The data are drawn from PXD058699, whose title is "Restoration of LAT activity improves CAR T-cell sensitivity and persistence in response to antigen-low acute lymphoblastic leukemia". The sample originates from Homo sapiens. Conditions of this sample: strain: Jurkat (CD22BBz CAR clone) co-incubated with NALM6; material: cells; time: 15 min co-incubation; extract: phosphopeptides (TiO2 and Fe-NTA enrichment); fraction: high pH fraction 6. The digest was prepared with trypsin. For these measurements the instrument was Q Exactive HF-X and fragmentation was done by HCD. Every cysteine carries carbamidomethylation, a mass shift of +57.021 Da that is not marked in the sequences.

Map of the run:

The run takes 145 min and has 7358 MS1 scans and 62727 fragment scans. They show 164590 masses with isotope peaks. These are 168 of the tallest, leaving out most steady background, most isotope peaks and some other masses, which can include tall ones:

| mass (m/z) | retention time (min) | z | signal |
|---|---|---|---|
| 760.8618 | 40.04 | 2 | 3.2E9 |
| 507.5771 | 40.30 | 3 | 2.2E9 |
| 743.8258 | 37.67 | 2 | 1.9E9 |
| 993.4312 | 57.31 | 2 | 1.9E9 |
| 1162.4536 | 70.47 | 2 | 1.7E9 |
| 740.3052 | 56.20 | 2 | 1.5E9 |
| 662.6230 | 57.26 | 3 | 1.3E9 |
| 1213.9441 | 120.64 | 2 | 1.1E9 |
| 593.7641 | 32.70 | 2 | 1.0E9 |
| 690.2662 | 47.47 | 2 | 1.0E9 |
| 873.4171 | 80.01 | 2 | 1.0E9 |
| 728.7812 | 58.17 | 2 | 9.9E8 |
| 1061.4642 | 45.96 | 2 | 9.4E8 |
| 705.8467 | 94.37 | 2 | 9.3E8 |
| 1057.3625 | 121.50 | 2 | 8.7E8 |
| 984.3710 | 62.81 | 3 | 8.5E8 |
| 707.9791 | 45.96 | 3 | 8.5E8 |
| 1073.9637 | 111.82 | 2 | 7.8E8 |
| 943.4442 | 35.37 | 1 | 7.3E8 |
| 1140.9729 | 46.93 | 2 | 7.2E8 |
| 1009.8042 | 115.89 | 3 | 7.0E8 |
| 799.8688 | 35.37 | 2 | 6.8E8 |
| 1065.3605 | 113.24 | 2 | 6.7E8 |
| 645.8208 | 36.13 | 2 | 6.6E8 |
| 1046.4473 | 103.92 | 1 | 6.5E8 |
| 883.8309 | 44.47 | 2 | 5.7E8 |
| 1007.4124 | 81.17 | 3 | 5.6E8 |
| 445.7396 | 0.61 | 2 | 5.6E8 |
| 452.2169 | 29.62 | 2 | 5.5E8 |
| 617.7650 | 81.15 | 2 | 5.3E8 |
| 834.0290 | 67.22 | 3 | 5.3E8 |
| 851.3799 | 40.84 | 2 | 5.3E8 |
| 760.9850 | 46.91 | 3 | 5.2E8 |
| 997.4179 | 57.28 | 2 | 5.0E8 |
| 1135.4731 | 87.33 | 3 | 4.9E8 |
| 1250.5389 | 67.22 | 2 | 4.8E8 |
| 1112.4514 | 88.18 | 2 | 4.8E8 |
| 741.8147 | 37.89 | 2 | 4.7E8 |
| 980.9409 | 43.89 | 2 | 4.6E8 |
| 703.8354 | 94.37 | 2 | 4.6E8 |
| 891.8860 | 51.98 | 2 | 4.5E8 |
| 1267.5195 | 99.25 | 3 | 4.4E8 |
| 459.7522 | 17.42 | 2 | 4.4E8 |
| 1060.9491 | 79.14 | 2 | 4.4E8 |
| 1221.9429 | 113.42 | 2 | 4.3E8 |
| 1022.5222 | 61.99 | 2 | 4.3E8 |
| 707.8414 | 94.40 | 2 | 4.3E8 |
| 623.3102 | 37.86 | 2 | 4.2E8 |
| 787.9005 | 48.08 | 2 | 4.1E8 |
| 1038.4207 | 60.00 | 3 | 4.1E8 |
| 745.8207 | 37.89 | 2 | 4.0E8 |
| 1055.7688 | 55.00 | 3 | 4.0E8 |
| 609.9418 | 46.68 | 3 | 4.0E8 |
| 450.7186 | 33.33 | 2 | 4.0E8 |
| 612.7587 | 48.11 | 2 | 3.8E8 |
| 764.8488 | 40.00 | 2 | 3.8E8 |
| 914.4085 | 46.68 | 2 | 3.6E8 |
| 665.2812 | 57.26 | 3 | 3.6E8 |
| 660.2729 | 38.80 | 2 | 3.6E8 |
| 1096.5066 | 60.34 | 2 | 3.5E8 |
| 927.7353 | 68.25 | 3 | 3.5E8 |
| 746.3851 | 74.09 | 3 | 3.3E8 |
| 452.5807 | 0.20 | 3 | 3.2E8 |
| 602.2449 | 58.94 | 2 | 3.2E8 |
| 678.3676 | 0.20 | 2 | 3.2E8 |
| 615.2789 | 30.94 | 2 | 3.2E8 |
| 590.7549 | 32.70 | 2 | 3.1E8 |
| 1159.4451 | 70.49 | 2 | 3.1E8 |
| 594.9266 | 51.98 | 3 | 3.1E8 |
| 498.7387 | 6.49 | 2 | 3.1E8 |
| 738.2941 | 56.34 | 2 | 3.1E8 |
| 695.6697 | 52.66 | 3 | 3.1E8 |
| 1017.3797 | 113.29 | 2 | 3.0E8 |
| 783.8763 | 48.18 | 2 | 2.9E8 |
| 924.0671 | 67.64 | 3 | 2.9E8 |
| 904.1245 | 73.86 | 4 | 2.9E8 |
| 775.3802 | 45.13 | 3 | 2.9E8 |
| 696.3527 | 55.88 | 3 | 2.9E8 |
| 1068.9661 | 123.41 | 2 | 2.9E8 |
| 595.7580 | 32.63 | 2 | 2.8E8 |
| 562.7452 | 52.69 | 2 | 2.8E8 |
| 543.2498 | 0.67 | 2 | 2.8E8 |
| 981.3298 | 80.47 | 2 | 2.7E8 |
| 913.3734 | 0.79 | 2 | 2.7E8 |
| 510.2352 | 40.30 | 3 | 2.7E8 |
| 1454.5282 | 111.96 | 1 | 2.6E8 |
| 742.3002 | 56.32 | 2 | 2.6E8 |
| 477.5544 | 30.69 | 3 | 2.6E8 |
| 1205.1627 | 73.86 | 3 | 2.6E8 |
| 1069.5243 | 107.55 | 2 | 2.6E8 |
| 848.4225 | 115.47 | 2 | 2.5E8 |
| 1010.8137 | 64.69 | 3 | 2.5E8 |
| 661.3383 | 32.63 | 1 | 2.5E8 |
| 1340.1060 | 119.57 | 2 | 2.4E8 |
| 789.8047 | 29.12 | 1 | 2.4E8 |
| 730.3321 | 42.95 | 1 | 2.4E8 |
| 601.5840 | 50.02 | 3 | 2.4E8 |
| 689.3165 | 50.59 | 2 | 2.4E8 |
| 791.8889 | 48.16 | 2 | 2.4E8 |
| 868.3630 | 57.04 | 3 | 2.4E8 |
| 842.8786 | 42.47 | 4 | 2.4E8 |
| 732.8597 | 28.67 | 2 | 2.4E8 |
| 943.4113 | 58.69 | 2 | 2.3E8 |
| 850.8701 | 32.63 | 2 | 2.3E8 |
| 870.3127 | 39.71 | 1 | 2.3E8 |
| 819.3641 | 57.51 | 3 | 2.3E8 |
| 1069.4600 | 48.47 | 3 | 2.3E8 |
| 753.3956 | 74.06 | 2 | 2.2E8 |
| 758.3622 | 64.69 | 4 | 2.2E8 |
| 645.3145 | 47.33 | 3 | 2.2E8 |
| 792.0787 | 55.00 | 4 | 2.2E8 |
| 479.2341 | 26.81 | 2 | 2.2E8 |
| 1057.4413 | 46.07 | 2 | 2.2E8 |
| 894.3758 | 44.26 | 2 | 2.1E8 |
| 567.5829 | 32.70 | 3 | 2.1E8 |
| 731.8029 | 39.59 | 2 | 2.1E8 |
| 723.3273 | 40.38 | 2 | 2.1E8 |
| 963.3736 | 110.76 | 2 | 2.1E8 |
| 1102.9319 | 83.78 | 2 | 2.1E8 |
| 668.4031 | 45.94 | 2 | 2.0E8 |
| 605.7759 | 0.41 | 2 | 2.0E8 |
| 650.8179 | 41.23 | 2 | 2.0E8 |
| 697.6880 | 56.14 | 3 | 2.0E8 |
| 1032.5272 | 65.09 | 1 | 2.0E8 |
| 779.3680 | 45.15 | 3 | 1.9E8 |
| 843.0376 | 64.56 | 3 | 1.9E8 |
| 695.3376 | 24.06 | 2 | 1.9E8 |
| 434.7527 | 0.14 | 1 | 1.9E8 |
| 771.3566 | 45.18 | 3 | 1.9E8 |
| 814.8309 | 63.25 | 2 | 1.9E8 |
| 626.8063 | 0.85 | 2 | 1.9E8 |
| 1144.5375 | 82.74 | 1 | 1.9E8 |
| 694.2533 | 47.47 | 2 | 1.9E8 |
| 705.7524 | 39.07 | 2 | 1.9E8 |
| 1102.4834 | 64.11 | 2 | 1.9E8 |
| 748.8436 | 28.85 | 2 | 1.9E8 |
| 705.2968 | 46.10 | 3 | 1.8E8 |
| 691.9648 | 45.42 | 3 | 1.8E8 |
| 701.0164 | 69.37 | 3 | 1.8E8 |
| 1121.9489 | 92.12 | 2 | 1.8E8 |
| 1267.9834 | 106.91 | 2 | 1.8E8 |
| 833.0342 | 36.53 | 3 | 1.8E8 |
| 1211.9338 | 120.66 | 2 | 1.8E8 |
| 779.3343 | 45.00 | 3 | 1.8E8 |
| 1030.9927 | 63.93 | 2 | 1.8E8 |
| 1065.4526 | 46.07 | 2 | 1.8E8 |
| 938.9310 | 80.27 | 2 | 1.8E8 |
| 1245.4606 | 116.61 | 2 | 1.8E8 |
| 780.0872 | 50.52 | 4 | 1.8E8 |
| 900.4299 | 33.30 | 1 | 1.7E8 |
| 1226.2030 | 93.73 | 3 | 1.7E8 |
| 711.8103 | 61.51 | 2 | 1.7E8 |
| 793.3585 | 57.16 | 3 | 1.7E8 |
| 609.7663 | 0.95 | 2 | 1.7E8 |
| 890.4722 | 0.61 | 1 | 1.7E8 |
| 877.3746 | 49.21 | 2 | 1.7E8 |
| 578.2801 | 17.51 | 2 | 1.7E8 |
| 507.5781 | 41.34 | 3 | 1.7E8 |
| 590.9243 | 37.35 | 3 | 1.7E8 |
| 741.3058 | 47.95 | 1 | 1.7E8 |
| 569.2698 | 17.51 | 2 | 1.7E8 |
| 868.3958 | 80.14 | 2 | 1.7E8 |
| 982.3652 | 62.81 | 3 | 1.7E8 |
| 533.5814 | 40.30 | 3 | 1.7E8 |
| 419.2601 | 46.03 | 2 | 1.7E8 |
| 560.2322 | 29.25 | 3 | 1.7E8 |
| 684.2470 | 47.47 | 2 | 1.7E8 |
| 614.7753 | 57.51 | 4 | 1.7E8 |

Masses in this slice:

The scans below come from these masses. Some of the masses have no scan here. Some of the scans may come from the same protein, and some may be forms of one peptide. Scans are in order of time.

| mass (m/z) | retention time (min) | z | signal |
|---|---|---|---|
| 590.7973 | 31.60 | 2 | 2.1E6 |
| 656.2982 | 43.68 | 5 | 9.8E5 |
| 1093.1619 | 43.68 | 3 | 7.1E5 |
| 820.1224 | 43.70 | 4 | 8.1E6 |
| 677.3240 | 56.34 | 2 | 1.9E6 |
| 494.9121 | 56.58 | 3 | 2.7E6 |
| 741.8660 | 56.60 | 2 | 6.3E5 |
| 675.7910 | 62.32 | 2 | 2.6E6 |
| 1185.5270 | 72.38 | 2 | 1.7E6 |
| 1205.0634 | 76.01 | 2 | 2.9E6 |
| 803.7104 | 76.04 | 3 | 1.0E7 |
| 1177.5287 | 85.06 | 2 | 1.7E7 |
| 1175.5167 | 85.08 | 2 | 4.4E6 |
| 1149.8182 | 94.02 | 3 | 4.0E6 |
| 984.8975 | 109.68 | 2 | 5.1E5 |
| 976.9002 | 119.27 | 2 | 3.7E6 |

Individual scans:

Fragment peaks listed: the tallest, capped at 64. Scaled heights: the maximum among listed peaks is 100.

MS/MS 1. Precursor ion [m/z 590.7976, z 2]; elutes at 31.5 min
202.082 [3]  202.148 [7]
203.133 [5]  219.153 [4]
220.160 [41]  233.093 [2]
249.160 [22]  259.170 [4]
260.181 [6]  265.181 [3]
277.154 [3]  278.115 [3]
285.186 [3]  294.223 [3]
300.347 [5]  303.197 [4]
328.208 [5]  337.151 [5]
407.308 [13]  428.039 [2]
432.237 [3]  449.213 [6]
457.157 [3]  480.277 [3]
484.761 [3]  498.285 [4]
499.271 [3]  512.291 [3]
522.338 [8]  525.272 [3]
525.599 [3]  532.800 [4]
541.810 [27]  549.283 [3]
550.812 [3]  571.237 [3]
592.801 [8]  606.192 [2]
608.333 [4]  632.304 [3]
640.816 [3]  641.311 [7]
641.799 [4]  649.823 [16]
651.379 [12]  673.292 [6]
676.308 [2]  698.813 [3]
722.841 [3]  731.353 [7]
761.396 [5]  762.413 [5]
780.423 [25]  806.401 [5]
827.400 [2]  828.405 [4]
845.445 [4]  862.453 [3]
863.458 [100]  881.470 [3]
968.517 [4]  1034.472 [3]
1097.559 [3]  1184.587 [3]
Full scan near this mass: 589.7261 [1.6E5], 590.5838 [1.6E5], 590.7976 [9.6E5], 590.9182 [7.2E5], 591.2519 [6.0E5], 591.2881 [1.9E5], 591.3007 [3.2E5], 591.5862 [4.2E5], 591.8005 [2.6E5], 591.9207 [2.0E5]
ID: SK[Label:2H(4)]T[Phospho]EEDILR[Label:13C(6)] (confidence 0.70); else S[Phospho]K[Label:2H(4)]TEEDILR[Label:13C(6)] (confidence 0.25)
Protein: AP-1 complex-associated regulatory protein (AP1AR, Q63HQ0)
Peak assignments (first sequence): y7-H3PO4 (863.458), b2 (220.160), p-H3PO4++ (541.810), y6 (780.423), y3 (407.308), y5 (651.379), y4 (522.338), b2-H2O (202.148), y6-H2O (762.413), b2-NH3 (203.133), b3-H3PO4 (303.197), y2 (294.223), b4-H3PO4 (432.237), b6-H3PO4 (676.308)

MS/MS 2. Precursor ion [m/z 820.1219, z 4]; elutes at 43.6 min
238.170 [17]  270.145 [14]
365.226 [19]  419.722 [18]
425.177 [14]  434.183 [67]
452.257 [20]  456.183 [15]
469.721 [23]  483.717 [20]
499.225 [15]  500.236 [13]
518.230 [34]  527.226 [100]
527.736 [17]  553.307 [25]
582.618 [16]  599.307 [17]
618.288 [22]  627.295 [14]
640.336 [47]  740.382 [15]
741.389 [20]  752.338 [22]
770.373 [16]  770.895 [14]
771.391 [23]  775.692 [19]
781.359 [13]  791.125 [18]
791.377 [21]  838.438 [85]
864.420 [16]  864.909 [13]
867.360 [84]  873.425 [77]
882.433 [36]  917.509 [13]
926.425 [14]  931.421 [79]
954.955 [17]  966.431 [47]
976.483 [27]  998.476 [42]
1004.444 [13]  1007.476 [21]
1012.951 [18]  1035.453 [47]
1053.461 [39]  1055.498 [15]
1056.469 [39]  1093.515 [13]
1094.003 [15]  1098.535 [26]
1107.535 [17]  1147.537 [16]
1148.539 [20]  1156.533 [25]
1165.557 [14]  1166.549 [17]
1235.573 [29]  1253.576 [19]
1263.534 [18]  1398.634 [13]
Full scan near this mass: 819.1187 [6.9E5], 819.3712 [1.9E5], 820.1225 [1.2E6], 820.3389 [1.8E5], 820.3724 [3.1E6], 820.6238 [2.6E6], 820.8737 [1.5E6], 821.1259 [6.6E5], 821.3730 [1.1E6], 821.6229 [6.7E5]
ID: SGSSHAPQDVSLSYPQHHVGNSS[Phospho]PTSTSPSR[Label:13C(6)] (confidence 0.85); else SGSSHAPQDVSLSYPQHHVGNS[Phospho]SPTSTSPSR[Label:13C(6)] (confidence 0.10)
Protein: RNA-binding protein 7 (RBM7, Q9Y580)
Peak assignments (first sequence): b6 (527.226), y8 (838.438), b9 (867.360), y17++ (931.421), b9++ (434.183), b11-H2O (1035.453), b10 (966.431), y6 (640.336), y19++ (1056.469), b11 (1053.461), y17-H3PO4++ (882.433), b11-H2O++ (518.230), b13-H2O (1235.573), y21++ (1156.533), y5 (553.307), b13-H2O++ (618.288), b8 (752.338), y19-H3PO4++ (1007.476), y4 (452.257), b10++ (483.717), y7 (741.389), b12-H2O (1148.539), b13 (1253.576), y3 (365.226), y12 (1263.534), y8++ (419.722), y18++ (1012.951), int. PQHHV (599.307), y21-H3PO4++ (1107.535), b12 (1166.549), b5 (456.183), a6 (499.225), b13++ (627.295), y12-H3PO4 (1165.557), b9-H2O++ (425.177), b21++ (1093.515), b14-H2O (1398.634), y18-NH3++ (1004.444), int. PQHH (500.236)

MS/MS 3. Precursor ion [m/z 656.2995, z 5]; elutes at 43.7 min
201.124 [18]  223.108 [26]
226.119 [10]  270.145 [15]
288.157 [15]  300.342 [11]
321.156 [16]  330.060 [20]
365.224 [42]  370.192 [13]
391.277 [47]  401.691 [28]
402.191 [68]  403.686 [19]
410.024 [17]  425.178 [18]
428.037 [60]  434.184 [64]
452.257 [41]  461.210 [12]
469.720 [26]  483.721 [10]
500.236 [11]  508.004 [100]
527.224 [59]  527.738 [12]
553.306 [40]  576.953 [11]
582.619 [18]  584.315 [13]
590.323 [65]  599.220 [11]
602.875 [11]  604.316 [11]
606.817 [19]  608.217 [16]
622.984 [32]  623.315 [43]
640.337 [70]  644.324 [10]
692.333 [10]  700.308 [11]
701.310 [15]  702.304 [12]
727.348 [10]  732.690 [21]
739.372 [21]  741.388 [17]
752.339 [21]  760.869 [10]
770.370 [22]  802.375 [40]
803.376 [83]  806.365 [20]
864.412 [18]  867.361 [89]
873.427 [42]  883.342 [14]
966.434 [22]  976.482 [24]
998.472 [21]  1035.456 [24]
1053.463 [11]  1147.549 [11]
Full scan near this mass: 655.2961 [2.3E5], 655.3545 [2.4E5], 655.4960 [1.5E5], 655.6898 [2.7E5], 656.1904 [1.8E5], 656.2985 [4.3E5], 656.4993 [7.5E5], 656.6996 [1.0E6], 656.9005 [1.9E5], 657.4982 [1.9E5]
The same neutral mass as scan 2, at another charge and at about the same time. Shared peaks include that scan's b10, b10++, b11, y3, y4, y5, y6 and y7.
ID: SGSSHAPQDVSLSYPQHHVGNSS[Phospho]PTSTSPSR[Label:13C(6)] (confidence 0.55); else SGSSHAPQDVSLSYPQHHVGNS[Phospho]SPTSTSPSR[Label:13C(6)] (confidence 0.15); else SGSSHAPQDVSLS[Phospho]YPQHHVGNSSPTSTSPSR[Label:13C(6)] (confidence 0.15)
Protein: RNA-binding protein 7 (RBM7, Q9Y580)
Peak assignments (first sequence): b9 (867.361), y6 (640.337), b9++ (434.184), b6 (527.224), y6-NH3 (623.315), y3 (365.224), y4 (452.257), y5 (553.306), b11-H2O (1035.456), b10 (966.434), b8 (752.339), b9-H2O++ (425.178), y7 (741.388), int. SLS (288.157), int. SLS-H2O (270.145), b14-NH3++ (700.308), b11 (1053.463), int. PQHH (500.236), b10++ (483.721)

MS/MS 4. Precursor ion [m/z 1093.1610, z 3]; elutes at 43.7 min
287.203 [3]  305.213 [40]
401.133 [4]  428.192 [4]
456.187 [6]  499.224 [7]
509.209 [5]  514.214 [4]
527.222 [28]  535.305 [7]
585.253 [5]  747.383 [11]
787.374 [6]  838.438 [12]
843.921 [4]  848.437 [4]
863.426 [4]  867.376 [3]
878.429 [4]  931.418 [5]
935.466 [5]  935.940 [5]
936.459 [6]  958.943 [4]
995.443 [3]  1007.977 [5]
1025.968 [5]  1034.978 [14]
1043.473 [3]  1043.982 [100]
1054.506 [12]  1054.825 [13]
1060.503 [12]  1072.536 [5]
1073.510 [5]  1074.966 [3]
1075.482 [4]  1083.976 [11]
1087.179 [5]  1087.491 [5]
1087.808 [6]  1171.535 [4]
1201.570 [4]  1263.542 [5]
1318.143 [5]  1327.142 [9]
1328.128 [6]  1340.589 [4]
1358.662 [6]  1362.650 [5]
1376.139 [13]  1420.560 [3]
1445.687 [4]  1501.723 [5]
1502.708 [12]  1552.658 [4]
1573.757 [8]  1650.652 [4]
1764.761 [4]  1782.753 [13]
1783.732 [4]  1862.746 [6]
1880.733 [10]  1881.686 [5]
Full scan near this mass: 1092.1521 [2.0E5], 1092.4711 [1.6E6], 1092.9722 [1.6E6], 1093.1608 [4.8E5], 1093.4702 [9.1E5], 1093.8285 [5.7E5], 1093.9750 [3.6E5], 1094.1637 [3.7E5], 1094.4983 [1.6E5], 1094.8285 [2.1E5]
Same neutral mass as scan 2, in a different charge state and at about the same time. The peaks in common include that scan's b5, b6, b9, y8, y12 and y17++.
ID: SGSSHAPQDVSLSYPQHHVGNSS[Phospho]PTSTSPSR[Label:13C(6)] (confidence 0.50); else SGSSHAPQDVSLSYPQHHVGNS[Phospho]SPTSTSPSR[Label:13C(6)] (confidence 0.05)
Protein: RNA-binding protein 7 (RBM7, Q9Y580), if the peptide is right
Peak assignments (first sequence): b6 (527.222), y25++ (1376.139), p-H3PO4+++ (1060.503), y8 (838.438), y25-H3PO4++ (1327.142), y5-H2O (535.305), b5 (456.187), p-NH3+++ (1087.491), p-H2O+++ (1087.179), y17++ (931.418), b6-H2O (509.209), y26-H3PO4++ (1362.650), y12 (1263.542), b19++ (1007.977), b23-H3PO4++ (1171.535), y16 (1764.761), a5 (428.192), b9 (867.376)

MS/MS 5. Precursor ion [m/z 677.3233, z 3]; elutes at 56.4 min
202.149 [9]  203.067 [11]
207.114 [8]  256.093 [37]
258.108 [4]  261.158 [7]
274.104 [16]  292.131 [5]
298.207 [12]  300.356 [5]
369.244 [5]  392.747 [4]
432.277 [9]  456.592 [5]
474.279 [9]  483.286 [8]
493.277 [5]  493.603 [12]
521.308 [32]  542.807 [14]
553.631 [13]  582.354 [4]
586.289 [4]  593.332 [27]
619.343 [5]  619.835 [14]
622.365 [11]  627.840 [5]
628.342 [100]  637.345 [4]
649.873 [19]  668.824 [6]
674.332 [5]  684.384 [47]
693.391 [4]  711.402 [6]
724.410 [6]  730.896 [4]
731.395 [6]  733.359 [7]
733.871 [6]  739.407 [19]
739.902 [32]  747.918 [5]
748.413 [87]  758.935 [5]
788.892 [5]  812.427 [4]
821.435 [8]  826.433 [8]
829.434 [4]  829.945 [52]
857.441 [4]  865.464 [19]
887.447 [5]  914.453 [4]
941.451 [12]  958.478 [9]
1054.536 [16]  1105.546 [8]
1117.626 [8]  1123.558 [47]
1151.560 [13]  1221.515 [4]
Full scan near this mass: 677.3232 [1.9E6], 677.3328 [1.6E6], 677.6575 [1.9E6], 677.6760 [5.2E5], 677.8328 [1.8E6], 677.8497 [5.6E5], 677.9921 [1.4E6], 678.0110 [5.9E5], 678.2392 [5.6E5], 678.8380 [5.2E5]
ID: DSAYQS[Phospho]ITHYR[Label:13C(6)]PVSASR[Label:13C(6)] (confidence 0.99)
Protein: Emerin (EMD, P50402)
Peak assignments: y13-H3PO4++ (748.413), y14-H3PO4++ (829.945), y12-H3PO4++ (684.384), b3-H2O (256.093), y10++ (593.332), y11++ (649.873), y15-H3PO4++ (865.464), b3 (274.104), y9++ (542.807), b2 (203.067), y6 (622.365), y8++ (474.279), int. YQ (292.131), y13-NH3++ (788.892), y7++ (392.747), y15++ (914.453), y14+++ (586.289)

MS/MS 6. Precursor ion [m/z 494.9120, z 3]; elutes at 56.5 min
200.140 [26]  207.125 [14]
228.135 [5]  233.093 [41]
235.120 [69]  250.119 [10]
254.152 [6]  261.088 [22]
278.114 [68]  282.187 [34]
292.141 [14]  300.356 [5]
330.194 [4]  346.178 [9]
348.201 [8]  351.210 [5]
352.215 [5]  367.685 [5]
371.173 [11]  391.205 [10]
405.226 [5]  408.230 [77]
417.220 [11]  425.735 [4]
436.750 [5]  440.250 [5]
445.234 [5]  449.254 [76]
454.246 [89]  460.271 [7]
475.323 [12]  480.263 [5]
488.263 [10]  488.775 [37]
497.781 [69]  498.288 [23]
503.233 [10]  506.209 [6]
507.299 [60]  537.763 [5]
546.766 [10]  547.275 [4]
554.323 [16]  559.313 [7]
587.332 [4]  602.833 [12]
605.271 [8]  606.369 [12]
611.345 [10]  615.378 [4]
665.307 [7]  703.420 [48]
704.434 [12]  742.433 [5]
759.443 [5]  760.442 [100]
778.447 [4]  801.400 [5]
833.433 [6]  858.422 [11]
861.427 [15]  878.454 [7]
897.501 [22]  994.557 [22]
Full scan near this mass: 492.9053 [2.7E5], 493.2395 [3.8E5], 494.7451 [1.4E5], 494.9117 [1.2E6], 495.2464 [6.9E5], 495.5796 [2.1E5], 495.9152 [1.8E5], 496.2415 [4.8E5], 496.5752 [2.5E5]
ID: YNIPHGPVVGS[Phospho]TR[Label:13C(6)] (confidence 0.98)
Protein: Emerin (EMD, P50402)
Peak assignments: y8-H3PO4 (760.442), y4-H3PO4 (408.230), y9-H3PO4++ (449.254), y10-H3PO4++ (497.781), int. PH (235.120), b2 (278.114), y5-H3PO4 (507.299), y7-H3PO4 (703.420), y2 (282.187), int. NI-CO (200.140), y10-H3PO4 (994.557), y9-H3PO4 (897.501), b2-NH3 (261.088), y11-H3PO4++ (554.323), b8-NH3 (861.427), int. PH-CO (207.125), int. PHG (292.141), y6-H3PO4 (606.369), y8 (858.422), a2 (250.119), y10++ (546.766), int. PHGPV (488.263), y12-H3PO4++ (611.345), b3 (391.205), y5 (605.271), int. IPH (348.201), b6-NH3 (665.307), b8 (878.454), y4 (506.209), y5-H3PO4++ (254.152), y10-H2O++ (537.763), int. NI (228.135), y7 (801.400), b9-H2O++ (480.263), y7-H3PO4++ (352.215), y3-H3PO4 (351.210), int. IPHG (405.226), int. PHGPVV (587.332)

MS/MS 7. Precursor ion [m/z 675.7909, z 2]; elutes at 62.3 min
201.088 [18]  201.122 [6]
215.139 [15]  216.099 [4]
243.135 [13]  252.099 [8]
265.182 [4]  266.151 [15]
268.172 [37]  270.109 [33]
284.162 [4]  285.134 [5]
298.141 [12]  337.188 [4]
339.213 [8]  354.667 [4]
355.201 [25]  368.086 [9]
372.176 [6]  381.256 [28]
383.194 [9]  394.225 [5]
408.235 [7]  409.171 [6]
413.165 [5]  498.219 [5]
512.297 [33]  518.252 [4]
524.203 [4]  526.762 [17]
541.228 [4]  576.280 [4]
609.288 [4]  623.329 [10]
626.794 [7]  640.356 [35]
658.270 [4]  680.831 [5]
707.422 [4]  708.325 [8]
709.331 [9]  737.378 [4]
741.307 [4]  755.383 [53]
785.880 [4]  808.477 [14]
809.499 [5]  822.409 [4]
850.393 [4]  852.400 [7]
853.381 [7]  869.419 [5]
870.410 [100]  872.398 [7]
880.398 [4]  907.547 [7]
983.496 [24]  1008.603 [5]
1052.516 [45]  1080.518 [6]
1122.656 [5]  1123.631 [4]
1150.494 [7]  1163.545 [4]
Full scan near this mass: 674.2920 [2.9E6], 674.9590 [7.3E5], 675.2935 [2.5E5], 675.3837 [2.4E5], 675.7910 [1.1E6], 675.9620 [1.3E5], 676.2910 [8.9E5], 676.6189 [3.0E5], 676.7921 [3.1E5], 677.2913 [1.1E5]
ID: AES[Phospho]LDDQMLSR[Label:13C(6)] (confidence 0.99)
Protein: FYVE, RhoGEF and PH domain-containing protein 6 (FGD6, Q6ZV73)
Peak assignments: y7 (870.410), y6 (755.383), y9-H3PO4 (1052.516), y2 (268.172), y5 (640.356), y4 (512.297), b3-H3PO4 (270.109), y3 (381.256), y8 (983.496), b2 (201.088), y9-H3PO4++ (526.762), y5-NH3 (623.329), b4-H3PO4 (383.194), b3 (368.086), y9 (1150.494), y7-H2O (852.400), y7-NH3 (853.381), int. LS (201.122), b5-H3PO4 (498.219), y6-H2O (737.378), b7-H3PO4 (741.307)

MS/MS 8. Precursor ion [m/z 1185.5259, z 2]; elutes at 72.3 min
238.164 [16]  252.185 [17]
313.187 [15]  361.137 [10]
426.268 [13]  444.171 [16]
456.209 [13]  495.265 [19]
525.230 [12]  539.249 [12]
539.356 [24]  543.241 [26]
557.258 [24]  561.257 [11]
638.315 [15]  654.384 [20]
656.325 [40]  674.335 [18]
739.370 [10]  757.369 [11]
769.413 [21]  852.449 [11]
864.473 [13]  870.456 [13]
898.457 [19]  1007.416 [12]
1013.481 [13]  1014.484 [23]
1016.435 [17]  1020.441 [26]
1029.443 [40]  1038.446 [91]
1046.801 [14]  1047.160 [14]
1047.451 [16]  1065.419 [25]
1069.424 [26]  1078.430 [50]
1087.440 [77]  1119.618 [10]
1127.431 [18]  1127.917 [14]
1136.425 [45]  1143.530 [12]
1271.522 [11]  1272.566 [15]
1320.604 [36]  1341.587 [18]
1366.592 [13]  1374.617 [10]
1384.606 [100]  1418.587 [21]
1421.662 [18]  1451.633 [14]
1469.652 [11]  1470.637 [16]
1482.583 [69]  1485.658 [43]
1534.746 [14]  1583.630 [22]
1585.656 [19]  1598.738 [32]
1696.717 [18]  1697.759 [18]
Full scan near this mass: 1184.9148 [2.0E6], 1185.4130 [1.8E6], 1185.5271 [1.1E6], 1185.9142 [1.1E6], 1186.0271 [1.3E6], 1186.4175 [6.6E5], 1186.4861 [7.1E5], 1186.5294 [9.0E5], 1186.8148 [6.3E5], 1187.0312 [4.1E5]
ID: LSSDATVLTPNTESS[Phospho]CDLM[Oxidation]TK[Label:2H(4)] (confidence 0.30); else LSSDATVLTPNTES[Phospho]SCDLM[Oxidation]TK[Label:2H(4)] (confidence 0.30)
Protein: AP-1 complex-associated regulatory protein (AP1AR, Q63HQ0), if the peptide is right
Peak assignments (first sequence): y12-H3PO4 (1384.606), y12 (1482.583), y13-H3PO4 (1485.658), b7-H2O (656.325), y14-H3PO4 (1598.738), b6-H2O (557.258), y13 (1583.630), b8-H2O (769.413), y12-CH4SO (1418.587), y14 (1696.717), b7 (674.335), y2 (252.185), b5-H2O (456.209), b9-H2O (870.456), int. SSDA (361.137)

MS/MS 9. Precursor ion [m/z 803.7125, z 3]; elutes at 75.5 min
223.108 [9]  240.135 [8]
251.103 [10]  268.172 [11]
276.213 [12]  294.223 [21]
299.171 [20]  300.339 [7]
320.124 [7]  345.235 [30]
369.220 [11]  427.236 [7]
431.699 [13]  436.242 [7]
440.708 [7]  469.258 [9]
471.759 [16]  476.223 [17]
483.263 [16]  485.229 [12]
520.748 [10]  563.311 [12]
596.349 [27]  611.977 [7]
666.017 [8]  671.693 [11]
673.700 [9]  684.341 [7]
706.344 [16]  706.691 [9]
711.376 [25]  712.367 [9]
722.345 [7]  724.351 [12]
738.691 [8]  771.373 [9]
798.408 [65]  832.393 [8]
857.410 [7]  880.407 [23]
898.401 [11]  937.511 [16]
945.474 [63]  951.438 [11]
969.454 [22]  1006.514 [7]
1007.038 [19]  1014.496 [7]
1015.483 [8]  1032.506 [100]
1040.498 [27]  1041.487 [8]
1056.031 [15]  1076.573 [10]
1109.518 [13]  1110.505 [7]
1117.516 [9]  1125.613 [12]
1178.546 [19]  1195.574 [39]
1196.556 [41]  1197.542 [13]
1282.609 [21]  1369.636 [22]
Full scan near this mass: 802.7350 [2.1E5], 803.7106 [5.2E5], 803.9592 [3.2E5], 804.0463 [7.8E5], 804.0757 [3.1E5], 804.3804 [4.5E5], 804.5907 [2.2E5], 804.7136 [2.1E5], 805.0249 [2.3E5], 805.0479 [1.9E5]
ID: R[Label:13C(6)]LS[Phospho]PPSSSAASSYSFSDLNSTR[Label:13C(6)] (confidence 0.95)
Protein: Emerin (EMD, P50402)
Peak assignments: y9 (1032.506), y7 (798.408), y8 (945.474), b12-H2O (1196.556), y10 (1195.574), b3-H3PO4 (345.235), y5 (596.349), b10 (1040.498), y6 (711.376), b8-H2O (880.407), y12 (1369.636), b9 (969.454), y11 (1282.609), y10-NH3 (1178.546), b9-H2O++ (476.223), b10-H3PO4++ (471.759), y4 (483.263), b6-H2O (706.344), b11-H2O (1109.518), b2 (276.213), b6 (724.351), b9++ (485.229), y3 (369.220), b9-H2O (951.438), int. SY (251.103), b10++ (520.748), int. SY-CO (223.108), y9-NH3 (1015.483), b8-H2O++ (440.708), b9-H3PO4++ (436.242), b11-NH3 (1110.505), y9-H2O (1014.496)

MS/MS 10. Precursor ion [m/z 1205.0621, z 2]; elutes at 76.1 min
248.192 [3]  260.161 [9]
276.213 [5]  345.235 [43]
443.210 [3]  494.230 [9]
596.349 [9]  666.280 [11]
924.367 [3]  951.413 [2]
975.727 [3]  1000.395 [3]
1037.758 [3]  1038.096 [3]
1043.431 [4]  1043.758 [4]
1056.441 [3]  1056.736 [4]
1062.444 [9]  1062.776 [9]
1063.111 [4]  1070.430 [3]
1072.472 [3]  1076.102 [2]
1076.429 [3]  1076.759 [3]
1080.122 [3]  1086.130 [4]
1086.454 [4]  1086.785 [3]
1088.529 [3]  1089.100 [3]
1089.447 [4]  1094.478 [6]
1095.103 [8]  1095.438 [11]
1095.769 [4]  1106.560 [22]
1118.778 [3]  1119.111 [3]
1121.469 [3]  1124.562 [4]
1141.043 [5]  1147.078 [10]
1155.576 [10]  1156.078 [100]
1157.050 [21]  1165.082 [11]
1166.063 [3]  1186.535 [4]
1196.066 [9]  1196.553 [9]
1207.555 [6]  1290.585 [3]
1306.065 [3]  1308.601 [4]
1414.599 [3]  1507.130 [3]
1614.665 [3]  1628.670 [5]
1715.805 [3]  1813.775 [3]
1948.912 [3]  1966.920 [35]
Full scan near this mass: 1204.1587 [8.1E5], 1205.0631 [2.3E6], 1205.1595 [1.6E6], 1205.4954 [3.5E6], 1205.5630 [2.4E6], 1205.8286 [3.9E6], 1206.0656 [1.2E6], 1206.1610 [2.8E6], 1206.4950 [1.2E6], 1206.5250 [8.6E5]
ID: R[Label:13C(6)]LS[Phospho]PPSSSAASSYSFSDLNSTR[Label:13C(6)] (confidence 0.55)
Protein: Emerin (EMD, P50402), if the peptide is right
Peak assignments: p-H3PO4++ (1156.078), b3-H3PO4 (345.235), y19 (1966.920), p-NH3++ (1196.553), y5 (596.349), p-H2O++ (1196.066), b2 (276.213), b3 (443.210), b17-H3PO4 (1715.805), y19-H2O (1948.912), b17 (1813.775)

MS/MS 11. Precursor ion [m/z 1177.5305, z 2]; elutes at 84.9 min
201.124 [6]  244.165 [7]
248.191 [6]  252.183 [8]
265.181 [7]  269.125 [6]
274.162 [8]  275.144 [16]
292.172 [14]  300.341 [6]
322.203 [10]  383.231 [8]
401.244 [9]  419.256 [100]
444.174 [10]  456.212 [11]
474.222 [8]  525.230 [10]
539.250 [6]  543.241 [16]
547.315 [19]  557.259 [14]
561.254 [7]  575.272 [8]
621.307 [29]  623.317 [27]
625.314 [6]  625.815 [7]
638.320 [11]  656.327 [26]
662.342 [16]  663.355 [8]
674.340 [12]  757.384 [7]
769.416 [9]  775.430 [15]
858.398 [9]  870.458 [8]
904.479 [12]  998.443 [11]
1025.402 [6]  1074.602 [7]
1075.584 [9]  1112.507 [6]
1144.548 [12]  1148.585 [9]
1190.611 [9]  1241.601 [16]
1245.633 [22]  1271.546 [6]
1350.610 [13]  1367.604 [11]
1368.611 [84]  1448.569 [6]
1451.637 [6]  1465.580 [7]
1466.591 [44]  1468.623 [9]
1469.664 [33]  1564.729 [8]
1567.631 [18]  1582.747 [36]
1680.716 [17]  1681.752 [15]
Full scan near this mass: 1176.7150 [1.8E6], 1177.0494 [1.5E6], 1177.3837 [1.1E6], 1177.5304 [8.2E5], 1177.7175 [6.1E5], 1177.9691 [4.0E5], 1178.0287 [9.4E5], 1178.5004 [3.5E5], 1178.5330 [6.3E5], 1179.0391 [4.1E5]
ID: LSSDATVLTPNTES[Phospho]SCDLMTK[Label:2H(4)] (confidence 0.90); else LSSDATVLTPNTESS[Phospho]CDLMTK[Label:2H(4)] (confidence 0.10)
Protein: AP-1 complex-associated regulatory protein (AP1AR, Q63HQ0)
Peak assignments (first sequence): y12-H3PO4 (1368.611), y12 (1466.591), y14-H3PO4 (1582.747), y13-H3PO4 (1469.664), b7-H2O (656.327), y13 (1567.631), y14 (1680.716), b6-H2O (557.259), b7 (674.340), b5-H2O (456.212), y7 (858.398), b8-H2O (769.416), b9-H2O (870.458), y2 (252.183), b5 (474.222), y3 (383.231), b6 (575.272), b2 (201.124), y8 (1025.402), y11-H3PO4 (1271.546), y12-H2O (1448.569)

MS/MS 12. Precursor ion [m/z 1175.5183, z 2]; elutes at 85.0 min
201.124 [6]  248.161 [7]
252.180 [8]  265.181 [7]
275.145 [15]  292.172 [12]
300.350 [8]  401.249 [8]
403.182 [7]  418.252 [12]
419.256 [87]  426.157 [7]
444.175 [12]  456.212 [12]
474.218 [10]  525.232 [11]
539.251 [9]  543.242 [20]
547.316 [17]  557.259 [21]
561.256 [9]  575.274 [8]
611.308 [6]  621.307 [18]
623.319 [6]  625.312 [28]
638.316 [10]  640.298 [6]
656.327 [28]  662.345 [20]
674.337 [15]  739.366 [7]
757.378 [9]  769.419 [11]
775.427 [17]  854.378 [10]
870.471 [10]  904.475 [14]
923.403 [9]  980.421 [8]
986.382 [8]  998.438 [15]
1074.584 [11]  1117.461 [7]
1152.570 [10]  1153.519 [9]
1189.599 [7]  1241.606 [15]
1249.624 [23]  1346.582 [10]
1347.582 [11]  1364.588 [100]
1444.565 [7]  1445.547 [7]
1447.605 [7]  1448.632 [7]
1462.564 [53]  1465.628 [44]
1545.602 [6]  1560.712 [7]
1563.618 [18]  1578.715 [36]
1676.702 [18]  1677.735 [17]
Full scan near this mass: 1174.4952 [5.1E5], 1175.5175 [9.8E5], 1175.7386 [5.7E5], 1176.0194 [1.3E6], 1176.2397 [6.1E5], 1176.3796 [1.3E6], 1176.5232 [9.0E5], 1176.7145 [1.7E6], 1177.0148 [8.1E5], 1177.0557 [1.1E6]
Relative to scan 11, this peptide measures about 4.02 Da lighter. Recurring here: that scan's b2, b5, b6 and b7. Moved by the same mass: scan 11's y2 to 248.161, y7 to 854.378, y12 to 1462.564, y13 to 1563.618, y14 to 1676.702.
ID: LSSDATVLTPNTES[Phospho]SCDLMTK (confidence 0.90); else LSSDATVLTPNTESS[Phospho]CDLMTK (confidence 0.05)
Protein: AP-1 complex-associated regulatory protein (AP1AR, Q63HQ0)
Peak assignments (first sequence): y12-H3PO4 (1364.588), y12 (1462.564), y13-H3PO4 (1465.628), y14-H3PO4 (1578.715), b7-H2O (656.327), b6-H2O (557.259), y14 (1676.702), y13 (1563.618), b7 (674.337), b5-H2O (456.212), b8-H2O (769.419), y7 (854.378), b9-H2O (870.471), b5 (474.218), y8-H3PO4 (923.403), b6 (575.274), y12-NH3 (1445.547), b4 (403.182), y12-H2O (1444.565), y2 (248.161), b2 (201.124), y13-H2O (1545.602)

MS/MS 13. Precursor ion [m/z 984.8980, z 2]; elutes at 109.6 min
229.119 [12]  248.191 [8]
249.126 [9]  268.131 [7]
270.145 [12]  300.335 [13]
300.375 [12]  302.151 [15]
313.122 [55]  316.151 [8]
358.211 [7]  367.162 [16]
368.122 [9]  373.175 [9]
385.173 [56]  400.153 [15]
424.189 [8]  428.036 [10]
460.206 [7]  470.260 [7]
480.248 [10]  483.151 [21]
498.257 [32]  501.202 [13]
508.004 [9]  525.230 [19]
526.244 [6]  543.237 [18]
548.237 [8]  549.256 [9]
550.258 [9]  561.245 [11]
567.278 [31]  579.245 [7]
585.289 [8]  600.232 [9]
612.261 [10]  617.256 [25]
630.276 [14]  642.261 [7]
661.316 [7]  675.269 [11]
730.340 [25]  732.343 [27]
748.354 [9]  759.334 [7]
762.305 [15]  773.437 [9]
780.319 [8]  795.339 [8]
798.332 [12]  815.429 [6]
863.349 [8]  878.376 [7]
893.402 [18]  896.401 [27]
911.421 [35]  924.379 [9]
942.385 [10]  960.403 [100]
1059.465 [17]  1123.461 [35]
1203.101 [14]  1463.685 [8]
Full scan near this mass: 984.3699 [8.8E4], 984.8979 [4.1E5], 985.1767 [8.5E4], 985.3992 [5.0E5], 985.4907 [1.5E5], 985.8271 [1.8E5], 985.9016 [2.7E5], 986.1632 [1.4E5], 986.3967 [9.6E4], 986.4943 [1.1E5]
ID: S[Phospho]SLDLSYYPTSSSTSFM[Oxidation] (confidence 0.50); else SS[Phospho]LDLSYYPTSSSTSFM[Oxidation] (confidence 0.45)
Protein: Emerin (EMD, P50402)
Peak assignments (first sequence): y9 (960.403), b4-H3PO4 (385.173), y2 (313.122), y10 (1123.461), b8-H3PO4 (911.421), b5-H3PO4 (498.257), y9-CH4SO (896.401), b4 (483.151), y10-CH4SO (1059.465), y3 (400.153), y7 (762.305), y4 (501.202), b3-H3PO4 (270.145), int. LD (229.119), y6 (675.269), y9-H2O (942.385), int. PTSS (373.175), b3 (368.122), b7-H3PO4 (748.354), y2-CH4SO (249.126), int. YYP (424.189), int. SLD (316.151), y8 (863.349), b6-H3PO4 (585.289), int. PTSSS (460.206)

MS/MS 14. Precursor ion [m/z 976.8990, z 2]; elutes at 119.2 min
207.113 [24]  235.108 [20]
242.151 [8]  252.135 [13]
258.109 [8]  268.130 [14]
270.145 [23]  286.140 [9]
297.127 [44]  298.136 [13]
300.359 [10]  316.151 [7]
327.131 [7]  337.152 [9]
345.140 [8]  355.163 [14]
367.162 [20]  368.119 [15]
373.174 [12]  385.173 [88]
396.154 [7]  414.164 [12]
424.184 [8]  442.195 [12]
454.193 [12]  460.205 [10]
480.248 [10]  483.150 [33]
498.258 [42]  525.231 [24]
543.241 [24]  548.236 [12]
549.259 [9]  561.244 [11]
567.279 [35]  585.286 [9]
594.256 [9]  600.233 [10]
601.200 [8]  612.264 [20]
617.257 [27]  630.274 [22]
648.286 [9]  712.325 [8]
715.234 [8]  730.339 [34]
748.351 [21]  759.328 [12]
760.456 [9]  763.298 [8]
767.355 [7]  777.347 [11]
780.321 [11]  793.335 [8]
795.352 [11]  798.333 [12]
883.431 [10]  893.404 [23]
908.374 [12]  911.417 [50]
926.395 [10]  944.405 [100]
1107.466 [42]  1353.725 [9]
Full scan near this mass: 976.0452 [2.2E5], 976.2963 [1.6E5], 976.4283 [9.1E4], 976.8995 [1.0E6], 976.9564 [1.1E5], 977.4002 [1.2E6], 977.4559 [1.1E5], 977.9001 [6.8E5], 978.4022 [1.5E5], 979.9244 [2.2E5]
ID: S[Phospho]SLDLSYYPTSSSTSFM (confidence 0.50); else SS[Phospho]LDLSYYPTSSSTSFM (confidence 0.35)
Protein: Emerin (EMD, P50402)
Peak assignments (first sequence): y9 (944.405), b4-H3PO4 (385.173), b8-H3PO4 (911.417), y2 (297.127), b5-H3PO4 (498.258), y10 (1107.466), b4 (483.150), int. SF-CO (207.113), int. YYPT (525.231), b3-H3PO4 (270.145), b7-H3PO4 (748.351), int. SF (235.108), b3 (368.119), int. PTS-H2O (268.130), int. PTSS (373.174), int. SYY (414.164), y9-H2O (926.395), int. PTSSS (460.205), int. PTS (286.140), b6-H3PO4 (585.286), int. SYY-H2O (396.154), int. SLD (316.151)

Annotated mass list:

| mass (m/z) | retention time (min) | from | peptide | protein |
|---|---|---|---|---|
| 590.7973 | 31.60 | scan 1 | SK[Label:2H(4)]T[Phospho]EEDILR[Label:13C(6)] (site uncertain) | AP1AR |
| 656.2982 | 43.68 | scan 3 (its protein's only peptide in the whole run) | SGSSHAPQDVSLSYPQHHVGNSS[Phospho]PTSTSPSR[Label:13C(6)] (site uncertain) | RBM7 (rests on one peptide) |
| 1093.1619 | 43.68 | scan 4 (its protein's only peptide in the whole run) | SGSSHAPQDVSLSYPQHHVGNSS[Phospho]PTSTSPSR[Label:13C(6)] (uncertain) | RBM7, if the peptide is right (rests on one peptide) |
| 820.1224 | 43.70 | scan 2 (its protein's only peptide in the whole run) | SGSSHAPQDVSLSYPQHHVGNSS[Phospho]PTSTSPSR[Label:13C(6)] (site uncertain) | RBM7 (rests on one peptide) |
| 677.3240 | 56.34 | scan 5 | DSAYQS[Phospho]ITHYR[Label:13C(6)]PVSASR[Label:13C(6)] | EMD |
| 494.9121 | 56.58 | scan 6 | YNIPHGPVVGS[Phospho]TR[Label:13C(6)] | EMD |
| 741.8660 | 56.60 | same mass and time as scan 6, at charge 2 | YNIPHGPVVGS[Phospho]TR[Label:13C(6)] | EMD |
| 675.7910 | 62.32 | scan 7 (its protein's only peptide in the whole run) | AES[Phospho]LDDQMLSR[Label:13C(6)] | FGD6 (rests on one peptide) |
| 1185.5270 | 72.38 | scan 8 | LSSDATVLTPNTESS[Phospho]CDLM[Oxidation]TK[Label:2H(4)] (only a guess) | AP1AR, if the peptide is right |
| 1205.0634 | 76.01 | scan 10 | R[Label:13C(6)]LS[Phospho]PPSSSAASSYSFSDLNSTR[Label:13C(6)] (uncertain) | EMD, if the peptide is right |
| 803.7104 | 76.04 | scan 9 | R[Label:13C(6)]LS[Phospho]PPSSSAASSYSFSDLNSTR[Label:13C(6)] | EMD |
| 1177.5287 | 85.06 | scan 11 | LSSDATVLTPNTES[Phospho]SCDLMTK[Label:2H(4)] (site uncertain) | AP1AR |
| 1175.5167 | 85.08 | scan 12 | LSSDATVLTPNTES[Phospho]SCDLMTK (site uncertain) | AP1AR |
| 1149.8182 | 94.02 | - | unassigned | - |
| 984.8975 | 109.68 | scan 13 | S[Phospho]SLDLSYYPTSSSTSFM[Oxidation] (site uncertain) | EMD |
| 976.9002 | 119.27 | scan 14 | S[Phospho]SLDLSYYPTSSSTSFM (site uncertain) | EMD |

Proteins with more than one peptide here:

- Scans 1, 11 and 12: 2 peptides of AP-1 complex-associated regulatory protein (AP1AR, Q63HQ0). These scans cover residues 173-193 and 226-234 of its 302 residues. Scan 8 may belong here too.
- Scans 5, 6, 9, 13 and 14: 4 peptides of Emerin (EMD, P50402). These scans cover residues 19-31, 47-68 and 158-191 of its 254 residues. Scan 10 may belong here too.